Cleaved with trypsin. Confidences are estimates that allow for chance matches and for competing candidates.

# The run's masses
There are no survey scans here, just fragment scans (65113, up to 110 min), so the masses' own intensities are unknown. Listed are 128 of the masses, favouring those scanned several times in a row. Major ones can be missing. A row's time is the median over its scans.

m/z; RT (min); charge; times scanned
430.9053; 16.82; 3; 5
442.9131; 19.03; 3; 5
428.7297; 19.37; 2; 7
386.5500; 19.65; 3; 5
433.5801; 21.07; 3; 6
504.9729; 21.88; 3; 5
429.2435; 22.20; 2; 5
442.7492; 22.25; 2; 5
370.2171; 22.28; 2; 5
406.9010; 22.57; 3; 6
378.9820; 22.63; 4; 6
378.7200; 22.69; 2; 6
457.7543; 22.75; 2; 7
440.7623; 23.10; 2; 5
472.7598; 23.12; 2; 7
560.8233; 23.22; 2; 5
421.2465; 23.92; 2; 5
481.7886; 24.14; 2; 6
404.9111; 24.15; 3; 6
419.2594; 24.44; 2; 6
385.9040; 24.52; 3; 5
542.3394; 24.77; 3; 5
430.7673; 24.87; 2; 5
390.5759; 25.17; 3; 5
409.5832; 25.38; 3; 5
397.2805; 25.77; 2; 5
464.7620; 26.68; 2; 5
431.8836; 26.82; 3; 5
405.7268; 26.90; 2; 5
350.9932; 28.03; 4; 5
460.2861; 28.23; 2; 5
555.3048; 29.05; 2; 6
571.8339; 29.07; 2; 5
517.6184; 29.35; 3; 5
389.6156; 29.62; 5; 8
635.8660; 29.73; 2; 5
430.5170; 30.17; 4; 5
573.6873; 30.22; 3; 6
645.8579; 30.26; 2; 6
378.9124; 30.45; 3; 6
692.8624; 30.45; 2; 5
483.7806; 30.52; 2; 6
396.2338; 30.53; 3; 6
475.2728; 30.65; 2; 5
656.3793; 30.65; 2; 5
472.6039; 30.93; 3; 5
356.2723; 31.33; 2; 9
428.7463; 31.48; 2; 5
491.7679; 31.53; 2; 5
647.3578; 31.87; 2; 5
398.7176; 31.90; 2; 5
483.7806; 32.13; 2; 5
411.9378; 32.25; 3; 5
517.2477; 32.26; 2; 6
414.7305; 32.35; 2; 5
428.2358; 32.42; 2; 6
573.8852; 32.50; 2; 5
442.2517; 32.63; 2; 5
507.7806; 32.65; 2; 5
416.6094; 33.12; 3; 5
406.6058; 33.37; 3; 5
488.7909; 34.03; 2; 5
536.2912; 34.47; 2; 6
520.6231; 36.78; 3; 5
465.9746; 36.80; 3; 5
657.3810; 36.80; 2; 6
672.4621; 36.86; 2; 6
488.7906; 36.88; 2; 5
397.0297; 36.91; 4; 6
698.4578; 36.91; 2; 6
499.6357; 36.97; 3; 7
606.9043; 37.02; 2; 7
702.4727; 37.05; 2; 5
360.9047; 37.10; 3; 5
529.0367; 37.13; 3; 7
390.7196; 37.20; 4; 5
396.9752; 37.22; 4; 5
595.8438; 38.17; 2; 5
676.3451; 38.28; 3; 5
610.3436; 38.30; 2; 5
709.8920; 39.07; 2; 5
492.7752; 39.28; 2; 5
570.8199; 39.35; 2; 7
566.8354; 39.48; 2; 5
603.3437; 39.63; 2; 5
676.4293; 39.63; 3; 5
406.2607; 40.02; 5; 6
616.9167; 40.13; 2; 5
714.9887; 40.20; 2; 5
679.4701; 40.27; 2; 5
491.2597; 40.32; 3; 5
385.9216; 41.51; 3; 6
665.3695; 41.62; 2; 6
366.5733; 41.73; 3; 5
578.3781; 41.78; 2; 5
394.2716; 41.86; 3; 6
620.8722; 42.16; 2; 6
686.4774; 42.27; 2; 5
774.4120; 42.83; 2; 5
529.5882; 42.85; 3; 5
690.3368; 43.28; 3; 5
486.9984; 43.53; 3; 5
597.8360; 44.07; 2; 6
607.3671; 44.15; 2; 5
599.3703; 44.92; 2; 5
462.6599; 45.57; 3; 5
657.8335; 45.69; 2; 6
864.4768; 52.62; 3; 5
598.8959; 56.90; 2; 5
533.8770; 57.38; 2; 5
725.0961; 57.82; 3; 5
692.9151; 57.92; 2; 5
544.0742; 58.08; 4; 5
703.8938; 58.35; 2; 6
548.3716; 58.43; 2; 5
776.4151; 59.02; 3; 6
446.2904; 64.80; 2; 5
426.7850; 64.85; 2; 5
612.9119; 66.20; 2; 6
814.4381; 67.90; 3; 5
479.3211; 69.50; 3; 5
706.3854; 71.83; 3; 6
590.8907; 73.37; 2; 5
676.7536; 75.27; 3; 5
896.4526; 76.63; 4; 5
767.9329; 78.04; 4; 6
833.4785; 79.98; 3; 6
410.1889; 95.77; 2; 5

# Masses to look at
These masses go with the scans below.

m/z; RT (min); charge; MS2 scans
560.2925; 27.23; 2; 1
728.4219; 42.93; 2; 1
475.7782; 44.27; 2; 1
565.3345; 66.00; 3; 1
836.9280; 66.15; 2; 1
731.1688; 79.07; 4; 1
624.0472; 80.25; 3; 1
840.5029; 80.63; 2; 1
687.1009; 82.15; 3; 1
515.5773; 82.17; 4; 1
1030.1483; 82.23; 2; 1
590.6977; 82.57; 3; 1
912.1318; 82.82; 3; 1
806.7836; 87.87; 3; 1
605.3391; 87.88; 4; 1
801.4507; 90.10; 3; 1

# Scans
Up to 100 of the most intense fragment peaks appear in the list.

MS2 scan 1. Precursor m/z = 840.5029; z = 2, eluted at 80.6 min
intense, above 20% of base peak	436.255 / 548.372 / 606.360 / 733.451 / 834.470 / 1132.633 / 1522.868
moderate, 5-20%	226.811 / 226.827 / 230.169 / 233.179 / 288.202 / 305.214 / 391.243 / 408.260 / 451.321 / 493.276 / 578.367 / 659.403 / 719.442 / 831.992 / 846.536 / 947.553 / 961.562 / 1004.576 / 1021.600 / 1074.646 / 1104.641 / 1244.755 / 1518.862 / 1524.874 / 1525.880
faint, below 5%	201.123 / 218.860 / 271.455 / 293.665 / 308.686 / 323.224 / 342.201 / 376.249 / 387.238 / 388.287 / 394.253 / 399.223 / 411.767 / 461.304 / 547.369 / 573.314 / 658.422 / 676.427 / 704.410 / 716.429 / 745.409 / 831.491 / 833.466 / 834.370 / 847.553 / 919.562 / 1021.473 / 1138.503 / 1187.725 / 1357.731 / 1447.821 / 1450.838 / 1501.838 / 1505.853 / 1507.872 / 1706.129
Fragment ions:
451.321  y1 +K(tmtpro)
548.372  y2 +P
676.427  y3 +Q
733.451  y4 +G
846.536  y5 +I
961.562  y6 +D
1074.646  y7 +L
1187.725  y8 +L
1244.755  y9 +G
436.255  b1 +(tmtpro)-M
493.276  b2 +G
606.360  b3 +L
719.442  b4 +L
834.470  b5 +D
947.553  b6 +I
1004.576  b7 +G
1132.633  b8 +Q
658.422  y3-H2O
659.403  y3-NH3
716.429  y4-NH3
408.260  a1
578.367  a3
919.562  a6
1104.641  a8
831.491  p-H2O++
831.992  p-NH3++
342.201  int LLD
399.223  int GLLD
305.214  intact tag
Possible peptides:
- (tmtpro)-MGLLDIGQPK(tmtpro) 0.99

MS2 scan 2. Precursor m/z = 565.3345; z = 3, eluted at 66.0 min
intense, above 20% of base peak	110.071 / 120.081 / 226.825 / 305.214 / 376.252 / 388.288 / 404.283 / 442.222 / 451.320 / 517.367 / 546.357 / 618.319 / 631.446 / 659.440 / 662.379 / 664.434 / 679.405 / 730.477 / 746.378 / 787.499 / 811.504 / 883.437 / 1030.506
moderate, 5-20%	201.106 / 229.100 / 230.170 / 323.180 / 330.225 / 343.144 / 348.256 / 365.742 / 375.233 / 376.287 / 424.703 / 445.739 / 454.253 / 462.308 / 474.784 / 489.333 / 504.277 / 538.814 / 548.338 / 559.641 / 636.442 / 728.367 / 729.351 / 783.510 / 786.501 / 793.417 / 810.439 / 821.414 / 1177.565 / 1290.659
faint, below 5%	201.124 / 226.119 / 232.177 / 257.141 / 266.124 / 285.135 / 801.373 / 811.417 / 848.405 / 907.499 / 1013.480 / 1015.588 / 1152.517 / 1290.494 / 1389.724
Fragment ions:
451.320  y1 +K(tmtpro)
679.405  y3 +NN
810.439  y4 +M
907.499  y5 +P
454.253  y5++
376.252  b1 +(tmtpro)-A
489.333  b2 +L
546.357  b3 +G
659.440  b4 +L
730.477  b5 +A
787.499  b6 +G
1015.588  b8 +PM
548.338  y2-NH3
662.379  y3-NH3
793.417  y4-NH3
445.739  y5-NH3++
348.256  a1
631.446  a4
226.119  int AGP
343.144  int PMN
305.214  intact tag
Possible peptides:
- (tmtpro)-ALGLAGPMNNK(tmtpro) 0.99
Looks chimeric with: (tmtpro)-VLFFHQNETVR (3+, m/z 565.32): y3 375.233, y4 504.277, b2 517.367, y5 618.319, b3 664.434, y6 746.378, b4 811.504, y7 883.437, y8 1030.506, y10 1290.659

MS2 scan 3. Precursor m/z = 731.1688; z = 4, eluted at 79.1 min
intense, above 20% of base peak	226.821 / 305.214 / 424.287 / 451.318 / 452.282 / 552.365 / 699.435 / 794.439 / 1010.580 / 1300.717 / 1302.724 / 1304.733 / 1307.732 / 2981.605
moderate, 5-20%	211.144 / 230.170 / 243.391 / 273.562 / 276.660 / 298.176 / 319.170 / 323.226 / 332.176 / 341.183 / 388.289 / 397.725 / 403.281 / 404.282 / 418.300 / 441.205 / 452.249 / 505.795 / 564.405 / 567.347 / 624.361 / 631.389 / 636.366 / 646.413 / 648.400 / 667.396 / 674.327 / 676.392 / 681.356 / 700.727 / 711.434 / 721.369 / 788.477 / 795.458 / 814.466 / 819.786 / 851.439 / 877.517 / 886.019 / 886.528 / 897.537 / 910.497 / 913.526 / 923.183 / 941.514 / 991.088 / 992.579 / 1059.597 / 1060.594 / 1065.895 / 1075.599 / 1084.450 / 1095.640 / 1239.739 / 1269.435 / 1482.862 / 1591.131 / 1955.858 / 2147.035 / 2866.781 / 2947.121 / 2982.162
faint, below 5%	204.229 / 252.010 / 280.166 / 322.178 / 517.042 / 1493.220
Fragment ions:
451.318  y1 +K(tmtpro)
711.434  y3 +PY
1095.640  y7
886.019  y10++ +NEK(tmtpro)
991.088  y12++ +PL
452.249  b1 +(tmtpro)-M(ox)
681.356  b3 +TQ
794.439  b4 +L
941.514  b5 +F
877.517  y10-NH3++
305.214  intact tag
Possible peptides:
- (tmtpro)-M(ox)TQLFPLNEK(tmtpro)PSLSPYK(tmtpro) 0.90

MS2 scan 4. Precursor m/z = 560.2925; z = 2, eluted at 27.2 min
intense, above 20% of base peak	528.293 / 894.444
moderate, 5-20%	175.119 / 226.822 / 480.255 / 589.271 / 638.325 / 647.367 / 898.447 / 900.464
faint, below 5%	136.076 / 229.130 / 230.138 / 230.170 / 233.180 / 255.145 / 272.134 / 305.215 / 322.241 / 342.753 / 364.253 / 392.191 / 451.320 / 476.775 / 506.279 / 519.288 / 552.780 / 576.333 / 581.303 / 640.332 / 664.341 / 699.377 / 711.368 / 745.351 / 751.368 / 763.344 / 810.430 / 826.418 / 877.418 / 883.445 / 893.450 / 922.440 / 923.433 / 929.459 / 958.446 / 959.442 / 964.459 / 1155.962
Fragment ions:
175.119  y1 +R
480.255  y4 +AYA
581.303  y5 +T
640.332  b3 +(tmtpro)-SM(ox)T
711.368  b4 +A
229.130  y2-NH3
392.191  y3-NH3
664.341  y6-CH4SO
576.333  b3-CH4SO
647.367  b4-CH4SO
810.430  b5-CH4SO
364.253  a1
528.293  p-CH4SO++
136.076  immonium Y
305.215  intact tag
Possible peptides:
- (tmtpro)-SM(ox)TAYAR 0.90

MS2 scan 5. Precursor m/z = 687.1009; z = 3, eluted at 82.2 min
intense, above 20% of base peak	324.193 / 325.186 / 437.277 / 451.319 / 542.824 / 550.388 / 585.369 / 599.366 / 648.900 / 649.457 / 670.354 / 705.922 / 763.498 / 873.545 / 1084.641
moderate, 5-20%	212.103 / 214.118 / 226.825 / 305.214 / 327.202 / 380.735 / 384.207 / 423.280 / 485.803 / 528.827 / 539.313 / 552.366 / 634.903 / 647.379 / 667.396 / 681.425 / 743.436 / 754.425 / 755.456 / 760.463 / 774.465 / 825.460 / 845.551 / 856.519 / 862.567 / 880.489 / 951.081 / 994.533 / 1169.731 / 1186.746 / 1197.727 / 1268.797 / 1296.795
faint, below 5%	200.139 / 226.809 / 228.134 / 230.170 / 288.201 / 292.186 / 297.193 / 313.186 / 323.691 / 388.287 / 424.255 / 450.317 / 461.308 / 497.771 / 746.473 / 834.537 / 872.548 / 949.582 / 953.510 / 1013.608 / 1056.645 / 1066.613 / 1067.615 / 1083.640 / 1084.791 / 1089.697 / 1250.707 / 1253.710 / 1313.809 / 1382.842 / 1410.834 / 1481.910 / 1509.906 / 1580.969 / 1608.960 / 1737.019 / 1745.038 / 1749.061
Fragment ions:
451.319  y1 +K(tmtpro)
550.388  y2 +V
649.457  y3 +V
763.498  y4 +N
862.567  y5 +V
1089.697  y7 +NL
1186.746  y8 +P
647.379  b3 +(tmtpro)-RAD
324.193  b3++
760.463  b4 +L
380.735  b4++
873.545  b5 +I
437.277  b5++
485.803  b6++ +P
1084.641  b7 +N
542.824  b7++
1197.727  b8 +L
599.366  b8++
1296.795  b9 +V
648.900  b9++
1410.834  b10 +N
705.922  b10++
1509.906  b11 +V
755.456  b11++
1608.960  b12 +V
746.473  y4-NH3
585.369  y8-NH3++
1580.969  y12-H2O
743.436  b4-NH3
856.519  b5-NH3
1067.615  b7-NH3
845.551  a5
1056.645  a7
1169.731  a8
1268.797  a9
1382.842  a10
1481.910  a11
681.425  p-NH3+++
200.139  int NL-CO
212.103  int PN
214.118  int VN
228.134  int NL
313.186  int VNV
325.186  int IPN
327.202  int NLV
424.255  int PNLV
305.214  intact tag
Possible peptides:
- (tmtpro)-RADLIPNLVNVVK(tmtpro) 0.99

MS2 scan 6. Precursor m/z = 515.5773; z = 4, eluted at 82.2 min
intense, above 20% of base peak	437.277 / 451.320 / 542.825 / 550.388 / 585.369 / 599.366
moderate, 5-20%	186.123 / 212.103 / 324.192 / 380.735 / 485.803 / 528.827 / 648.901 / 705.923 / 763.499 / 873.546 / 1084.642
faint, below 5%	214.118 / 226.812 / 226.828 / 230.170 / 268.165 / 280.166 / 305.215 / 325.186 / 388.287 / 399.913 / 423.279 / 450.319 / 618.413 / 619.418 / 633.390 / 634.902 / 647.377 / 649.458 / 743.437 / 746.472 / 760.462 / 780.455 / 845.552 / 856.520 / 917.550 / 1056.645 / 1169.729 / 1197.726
Same neutral mass as scan 5, in a different charge state and at about the same time. The peaks in common include that scan's b8, b8++, b9++, b10++, y1, y2, y3 and y4.
Fragment ions:
451.320  y1 +K(tmtpro)
550.388  y2 +V
649.458  y3 +V
763.499  y4 +N
647.377  b3 +(tmtpro)-RAD
324.192  b3++
760.462  b4 +L
380.735  b4++
873.546  b5 +I
437.277  b5++
485.803  b6++ +P
1084.642  b7 +N
542.825  b7++
1197.726  b8 +L
599.366  b8++
648.901  b9++ +V
705.923  b10++ +N
746.472  y4-NH3
1169.729  y8-NH3
585.369  y8-NH3++
743.437  b4-NH3
856.520  b5-NH3
845.552  a5
1056.645  a7
186.123  int VN-CO
212.103  int PN
214.118  int VN
325.186  int IPN
305.215  intact tag
Possible peptides:
- (tmtpro)-RADLIPNLVNVVK(tmtpro) 0.99

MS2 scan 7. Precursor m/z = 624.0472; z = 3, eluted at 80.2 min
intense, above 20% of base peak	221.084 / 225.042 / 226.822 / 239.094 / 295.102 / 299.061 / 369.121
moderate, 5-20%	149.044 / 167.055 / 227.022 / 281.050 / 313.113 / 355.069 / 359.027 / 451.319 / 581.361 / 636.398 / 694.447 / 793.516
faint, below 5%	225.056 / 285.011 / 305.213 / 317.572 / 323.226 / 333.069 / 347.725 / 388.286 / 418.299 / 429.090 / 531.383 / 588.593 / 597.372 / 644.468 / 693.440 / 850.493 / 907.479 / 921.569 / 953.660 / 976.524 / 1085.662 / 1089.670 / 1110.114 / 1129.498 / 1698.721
Fragment ions:
451.319  y1 +K(tmtpro)
636.398  y3 +GQ
850.493  y5 +DV
418.299  b1 +(tmtpro)-L
581.361  b2 +Y
694.447  b3 +I
793.516  b4 +V
921.569  b5 +Q
305.213  intact tag
Possible peptides:
- (tmtpro)-LYIVQVDVGQK(tmtpro) 0.90

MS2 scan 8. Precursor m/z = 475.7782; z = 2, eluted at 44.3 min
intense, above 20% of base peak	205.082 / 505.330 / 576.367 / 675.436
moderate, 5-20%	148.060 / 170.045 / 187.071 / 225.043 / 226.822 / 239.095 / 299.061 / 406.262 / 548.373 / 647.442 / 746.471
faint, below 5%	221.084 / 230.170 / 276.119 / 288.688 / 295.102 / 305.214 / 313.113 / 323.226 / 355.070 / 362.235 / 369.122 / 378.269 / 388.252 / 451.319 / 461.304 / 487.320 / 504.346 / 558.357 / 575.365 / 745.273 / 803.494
Fragment ions:
148.060  y1 +E
205.082  y2 +G
276.119  y3 +A
406.262  b1 +(tmtpro)-T
505.330  b2 +V
576.367  b3 +A
675.436  b4 +V
746.471  b5 +A
803.494  b6 +G
187.071  y2-H2O
487.320  b2-H2O
558.357  b3-H2O
378.269  a1
548.373  a3
647.442  a4
305.214  intact tag
Possible peptides:
- (tmtpro)-TVAVAGE 0.99

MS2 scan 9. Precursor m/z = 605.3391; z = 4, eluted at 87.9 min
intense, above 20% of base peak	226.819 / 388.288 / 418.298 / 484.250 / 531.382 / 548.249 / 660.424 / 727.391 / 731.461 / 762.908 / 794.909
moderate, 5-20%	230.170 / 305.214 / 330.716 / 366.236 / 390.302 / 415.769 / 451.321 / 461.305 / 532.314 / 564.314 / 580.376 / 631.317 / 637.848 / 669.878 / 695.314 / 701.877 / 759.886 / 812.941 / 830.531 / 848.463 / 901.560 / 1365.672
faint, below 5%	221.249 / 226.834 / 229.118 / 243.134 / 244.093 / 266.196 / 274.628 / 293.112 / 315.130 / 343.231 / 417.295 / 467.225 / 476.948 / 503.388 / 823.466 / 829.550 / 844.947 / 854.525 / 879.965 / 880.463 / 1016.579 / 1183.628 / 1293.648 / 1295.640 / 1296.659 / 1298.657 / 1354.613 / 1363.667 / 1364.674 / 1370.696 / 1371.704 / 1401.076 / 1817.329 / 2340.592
Fragment ions:
548.249  y4
274.628  y4++
695.314  y5 +F
564.314  y6++ +K(tmtpro)
637.848  y7++ +F
701.877  y8++ +Q
794.909  y10++ +AD
879.965  y12++ +AV
418.298  b1 +(tmtpro)-I
531.382  b2 +I
660.424  b3 +E
731.461  b4 +A
830.531  b5 +V
901.560  b6 +A
484.250  y4-CH4SO
631.317  y5-CH4SO
532.314  y6-CH4SO++
669.878  y8-CH4SO++
762.908  y10-CH4SO++
390.302  a1
503.388  a2
243.134  int IE
244.093  int DQ
315.130  int ADQ
580.376  int FK(tmtpro)
823.466  int DQFK(tmtpro)
305.214  intact tag
880.463  y12++ M+1
Possible peptides:
- (tmtpro)-IIEAVADQFK(tmtpro)FPM(ox)ER 0.99

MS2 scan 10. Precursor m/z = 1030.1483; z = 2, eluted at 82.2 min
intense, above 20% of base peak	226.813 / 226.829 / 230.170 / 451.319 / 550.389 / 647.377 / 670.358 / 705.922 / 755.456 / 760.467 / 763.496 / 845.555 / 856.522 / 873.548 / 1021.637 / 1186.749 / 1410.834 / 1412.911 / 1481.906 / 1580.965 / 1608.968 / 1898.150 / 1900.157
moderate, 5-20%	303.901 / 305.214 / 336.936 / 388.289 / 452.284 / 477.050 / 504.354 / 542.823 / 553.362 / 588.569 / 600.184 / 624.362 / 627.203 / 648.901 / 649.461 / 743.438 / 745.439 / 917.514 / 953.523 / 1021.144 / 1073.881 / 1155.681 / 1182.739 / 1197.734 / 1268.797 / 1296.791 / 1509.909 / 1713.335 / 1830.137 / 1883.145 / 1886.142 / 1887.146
Same neutral mass as scan 5, at another charge and at about the same time. Shared peaks include scan 5's b11, b11++, b12, y1, y2, y3, y4 and y8.
Fragment ions:
451.319  y1 +K(tmtpro)
550.389  y2 +V
649.461  y3 +V
763.496  y4 +N
1186.749  y8
1412.911  y10 +LI
647.377  b3 +(tmtpro)-RAD
760.467  b4 +L
873.548  b5 +I
542.823  b7++ +PN
1197.734  b8 +L
1296.791  b9 +V
648.901  b9++
1410.834  b10 +N
705.922  b10++
1509.909  b11 +V
755.456  b11++
1608.968  b12 +V
1580.965  y12-H2O
743.438  b4-NH3
856.522  b5-NH3
504.354  a2
845.555  a5
1268.797  a9
1481.906  a11
1021.144  p-H2O++
1021.637  p-NH3++
305.214  intact tag
Possible peptides:
- (tmtpro)-RADLIPNLVNVVK(tmtpro) 0.99

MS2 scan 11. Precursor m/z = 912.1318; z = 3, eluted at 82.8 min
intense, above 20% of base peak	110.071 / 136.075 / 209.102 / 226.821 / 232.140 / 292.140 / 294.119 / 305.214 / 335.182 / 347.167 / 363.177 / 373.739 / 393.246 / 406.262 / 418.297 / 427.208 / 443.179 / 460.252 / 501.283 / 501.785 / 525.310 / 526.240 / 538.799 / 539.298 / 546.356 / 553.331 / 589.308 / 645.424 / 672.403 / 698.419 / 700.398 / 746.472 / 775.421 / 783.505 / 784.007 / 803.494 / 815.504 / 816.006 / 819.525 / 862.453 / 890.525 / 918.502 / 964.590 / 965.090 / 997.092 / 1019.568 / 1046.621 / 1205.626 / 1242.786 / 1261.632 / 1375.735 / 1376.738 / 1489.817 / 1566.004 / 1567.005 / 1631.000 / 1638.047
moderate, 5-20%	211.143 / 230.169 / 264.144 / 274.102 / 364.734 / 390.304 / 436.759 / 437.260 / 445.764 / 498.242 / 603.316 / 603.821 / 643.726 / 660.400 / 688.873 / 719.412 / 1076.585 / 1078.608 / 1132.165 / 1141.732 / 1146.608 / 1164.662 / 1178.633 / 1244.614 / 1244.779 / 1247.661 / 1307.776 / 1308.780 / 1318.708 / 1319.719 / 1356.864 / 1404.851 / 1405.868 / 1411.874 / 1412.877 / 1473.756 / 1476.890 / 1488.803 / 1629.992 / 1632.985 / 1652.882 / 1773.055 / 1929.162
Fragment ions:
232.140  y2 +GR
347.167  y3 +N(deam)
460.252  y4 +L
918.502  y8
1247.661  y11 +TDL
1473.756  y13 +PE
418.297  b1 +(tmtpro)-I
660.400  b4 +NGA
775.421  b5 +D
862.453  b6 +S
1146.608  b9 +LGN
1261.632  b10 +D
1244.614  b10-NH3
390.304  a1
136.075  immonium Y
305.214  intact tag
Possible peptides:
- (tmtpro)-INGADSLGNDPETDLPVYVLN(deam)GR 0.90

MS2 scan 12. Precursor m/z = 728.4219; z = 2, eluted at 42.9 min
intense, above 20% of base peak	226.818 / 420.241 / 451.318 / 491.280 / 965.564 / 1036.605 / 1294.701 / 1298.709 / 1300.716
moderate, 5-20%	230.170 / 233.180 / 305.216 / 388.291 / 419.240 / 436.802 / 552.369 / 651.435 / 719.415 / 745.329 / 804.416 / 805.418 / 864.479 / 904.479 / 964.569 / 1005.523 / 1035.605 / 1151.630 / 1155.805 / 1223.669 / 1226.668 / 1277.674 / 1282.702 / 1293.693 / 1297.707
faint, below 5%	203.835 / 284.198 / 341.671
Fragment ions: none made
Possible peptides: not identified

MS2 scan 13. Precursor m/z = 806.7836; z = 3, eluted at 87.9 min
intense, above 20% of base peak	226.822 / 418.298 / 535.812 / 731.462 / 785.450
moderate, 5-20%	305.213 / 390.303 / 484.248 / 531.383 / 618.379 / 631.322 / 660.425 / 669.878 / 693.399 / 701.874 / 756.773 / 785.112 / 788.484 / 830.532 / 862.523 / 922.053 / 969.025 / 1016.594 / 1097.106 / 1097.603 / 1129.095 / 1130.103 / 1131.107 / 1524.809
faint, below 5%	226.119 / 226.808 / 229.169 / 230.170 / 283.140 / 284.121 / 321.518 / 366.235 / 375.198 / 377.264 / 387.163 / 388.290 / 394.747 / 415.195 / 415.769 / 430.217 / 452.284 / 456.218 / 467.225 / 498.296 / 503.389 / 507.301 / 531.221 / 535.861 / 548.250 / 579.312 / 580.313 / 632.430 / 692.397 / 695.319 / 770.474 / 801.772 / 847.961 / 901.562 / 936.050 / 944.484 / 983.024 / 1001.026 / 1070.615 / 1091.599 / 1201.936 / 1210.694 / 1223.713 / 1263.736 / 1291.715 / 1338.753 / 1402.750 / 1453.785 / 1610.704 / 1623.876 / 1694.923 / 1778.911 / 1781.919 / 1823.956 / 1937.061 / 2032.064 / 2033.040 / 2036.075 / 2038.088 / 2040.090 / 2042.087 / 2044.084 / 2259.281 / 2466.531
The same neutral mass as scan 9, in a different charge state and at about the same time. Shared peaks include scan 9's b2, b3, b4, b5, b6, y4, y5 and y8++.
Fragment ions:
548.250  y4
695.319  y5 +F
1402.750  y8 +QFK(tmtpro)
701.874  y8++
944.484  y13++
1001.026  y14++ +I
418.298  b1 +(tmtpro)-I
531.383  b2 +I
660.425  b3 +E
731.462  b4 +A
830.532  b5 +V
901.562  b6 +A
1016.594  b7 +D
1291.715  b9 +QF
862.523  b10++ +K(tmtpro)
936.050  b11++ +F
484.248  y4-CH4SO
531.221  y4-NH3
631.322  y5-CH4SO
1210.694  y7-CH4SO
1338.753  y8-CH4SO
669.878  y8-CH4SO++
1453.785  y9-CH4SO
1524.809  y10-CH4SO
1623.876  y11-CH4SO
1694.923  y12-CH4SO
1823.956  y13-CH4SO
969.025  y14-CH4SO++
390.303  a1
503.389  a2
632.430  a3
785.450  p-CH4SO+++
305.213  intact tag
Possible peptides:
- (tmtpro)-IIEAVADQFK(tmtpro)FPM(ox)ER 0.99

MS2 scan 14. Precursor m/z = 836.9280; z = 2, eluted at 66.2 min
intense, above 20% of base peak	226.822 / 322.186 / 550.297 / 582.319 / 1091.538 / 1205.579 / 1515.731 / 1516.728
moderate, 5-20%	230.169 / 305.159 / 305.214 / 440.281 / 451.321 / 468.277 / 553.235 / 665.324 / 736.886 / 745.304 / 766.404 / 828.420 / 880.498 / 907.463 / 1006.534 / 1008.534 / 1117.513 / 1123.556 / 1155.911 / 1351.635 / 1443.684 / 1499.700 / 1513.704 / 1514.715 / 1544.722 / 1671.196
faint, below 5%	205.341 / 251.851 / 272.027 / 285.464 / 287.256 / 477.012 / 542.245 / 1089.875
Fragment ions:
322.186  y2 +FR
550.297  y4 +VE
665.324  y5 +D
1091.538  y9
1205.579  y10 +N
468.277  b1 +(tmtpro)-Y
582.319  b2 +N
766.404  b4 +PS
1008.534  b6 +IE
1123.556  b7 +D
305.159  y2-NH3
440.281  a1
828.420  p-NH3++
542.245  int PSIED
305.214  intact tag
Possible peptides:
- (tmtpro)-YNPSIEDVEFR 0.99

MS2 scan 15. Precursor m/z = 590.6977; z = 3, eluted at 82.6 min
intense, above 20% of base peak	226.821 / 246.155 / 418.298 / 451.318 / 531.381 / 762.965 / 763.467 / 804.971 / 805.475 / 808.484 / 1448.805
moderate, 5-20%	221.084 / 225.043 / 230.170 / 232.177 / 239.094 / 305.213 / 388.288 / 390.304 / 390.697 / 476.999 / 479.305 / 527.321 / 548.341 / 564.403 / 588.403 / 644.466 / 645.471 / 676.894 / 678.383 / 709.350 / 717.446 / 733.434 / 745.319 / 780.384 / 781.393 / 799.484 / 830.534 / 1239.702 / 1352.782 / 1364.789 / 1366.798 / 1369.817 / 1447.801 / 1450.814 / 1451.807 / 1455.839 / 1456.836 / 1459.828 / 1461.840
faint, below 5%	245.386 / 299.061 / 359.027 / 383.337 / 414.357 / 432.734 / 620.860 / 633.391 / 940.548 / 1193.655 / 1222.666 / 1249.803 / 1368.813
Fragment ions:
246.155  y2 +AR
940.548  y5 +FK(tmtpro)D
527.321  y6++ +I
1239.702  y8 +GE
1352.782  y9 +I
676.894  y9++
418.298  b1 +(tmtpro)-L
531.381  b2 +I
588.403  b3 +G
717.446  b4 +E
830.534  b5 +I
762.965  b8++ +FK(tmtpro)D
1222.666  y8-NH3
390.304  a1
808.484  int IFK(tmtpro)D
305.213  intact tag
763.467  b8++ M+1
Possible peptides:
- (tmtpro)-LIGEIFK(tmtpro)DAR 0.99

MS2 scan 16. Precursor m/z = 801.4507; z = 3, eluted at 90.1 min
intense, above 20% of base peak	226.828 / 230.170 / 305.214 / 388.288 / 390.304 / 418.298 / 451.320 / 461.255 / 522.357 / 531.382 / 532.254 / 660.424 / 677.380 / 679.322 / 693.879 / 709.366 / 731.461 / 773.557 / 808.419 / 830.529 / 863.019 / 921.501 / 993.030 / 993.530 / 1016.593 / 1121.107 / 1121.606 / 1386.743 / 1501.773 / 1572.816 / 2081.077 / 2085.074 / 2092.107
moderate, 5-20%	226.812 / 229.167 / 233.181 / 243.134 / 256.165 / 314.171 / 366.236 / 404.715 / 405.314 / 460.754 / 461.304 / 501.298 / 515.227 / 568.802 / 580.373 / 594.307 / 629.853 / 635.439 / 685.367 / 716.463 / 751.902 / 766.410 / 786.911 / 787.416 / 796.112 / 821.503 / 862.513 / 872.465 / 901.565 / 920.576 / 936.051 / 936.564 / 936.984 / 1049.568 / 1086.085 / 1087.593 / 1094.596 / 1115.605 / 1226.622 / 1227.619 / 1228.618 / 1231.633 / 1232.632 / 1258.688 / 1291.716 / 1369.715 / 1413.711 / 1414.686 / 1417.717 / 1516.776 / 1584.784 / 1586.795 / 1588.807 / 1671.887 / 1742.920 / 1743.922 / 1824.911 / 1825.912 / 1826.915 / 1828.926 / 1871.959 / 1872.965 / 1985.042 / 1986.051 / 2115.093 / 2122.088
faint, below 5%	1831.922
Compared with scan 9, the neutral mass is about 16.00 Da lighter. The peaks in common include that scan's b1, b2, b3, b4, b5 and b6. Moved by the same mass, divided by the ion's charge: scan 9's y4 to 532.254, y5 to 679.322, y7++ to 629.853, y8++ to 693.879, y10++ to 786.911.
Fragment ions:
532.254  y4
679.322  y5 +F
1258.688  y7 +FK(tmtpro)
629.853  y7++
1386.743  y8 +Q
693.879  y8++
1501.773  y9 +D
1572.816  y10 +A
786.911  y10++
1671.887  y11 +V
1742.920  y12 +A
1871.959  y13 +E
1985.042  y14 +I
993.030  y14++
418.298  b1 +(tmtpro)-I
531.382  b2 +I
660.424  b3 +E
731.461  b4 +A
830.529  b5 +V
901.565  b6 +A
1016.593  b7 +D
1291.716  b9 +QF
862.513  b10++ +K(tmtpro)
936.051  b11++ +F
515.227  y4-NH3
1094.596  y6-NH3
1369.715  y8-NH3
685.367  y8-NH3++
390.304  a1
314.171  int IEA
305.214  intact tag
787.416  y10++ M+1
863.019  b10++ M+1
993.530  y14++ M+1
1743.922  y12 M+1
1872.965  y13 M+1
1986.051  y14 M+1
Possible peptides:
- (tmtpro)-IIEAVADQFK(tmtpro)FPMER 0.99

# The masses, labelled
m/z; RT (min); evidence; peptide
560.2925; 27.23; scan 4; (tmtpro)-SM(ox)TAYAR
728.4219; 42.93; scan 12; unassigned
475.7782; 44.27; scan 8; (tmtpro)-TVAVAGE
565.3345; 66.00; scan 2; (tmtpro)-ALGLAGPMNNK(tmtpro)
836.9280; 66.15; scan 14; (tmtpro)-YNPSIEDVEFR
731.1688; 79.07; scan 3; (tmtpro)-M(ox)TQLFPLNEK(tmtpro)PSLSPYK(tmtpro)
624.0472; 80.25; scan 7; (tmtpro)-LYIVQVDVGQK(tmtpro)
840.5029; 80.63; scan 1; (tmtpro)-MGLLDIGQPK(tmtpro)
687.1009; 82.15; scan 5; (tmtpro)-RADLIPNLVNVVK(tmtpro)
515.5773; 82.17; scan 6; (tmtpro)-RADLIPNLVNVVK(tmtpro)
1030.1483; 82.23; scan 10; (tmtpro)-RADLIPNLVNVVK(tmtpro)
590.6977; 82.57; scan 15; (tmtpro)-LIGEIFK(tmtpro)DAR
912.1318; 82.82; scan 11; (tmtpro)-INGADSLGNDPETDLPVYVLN(deam)GR
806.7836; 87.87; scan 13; (tmtpro)-IIEAVADQFK(tmtpro)FPM(ox)ER
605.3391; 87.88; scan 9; (tmtpro)-IIEAVADQFK(tmtpro)FPM(ox)ER
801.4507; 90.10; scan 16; (tmtpro)-IIEAVADQFK(tmtpro)FPMER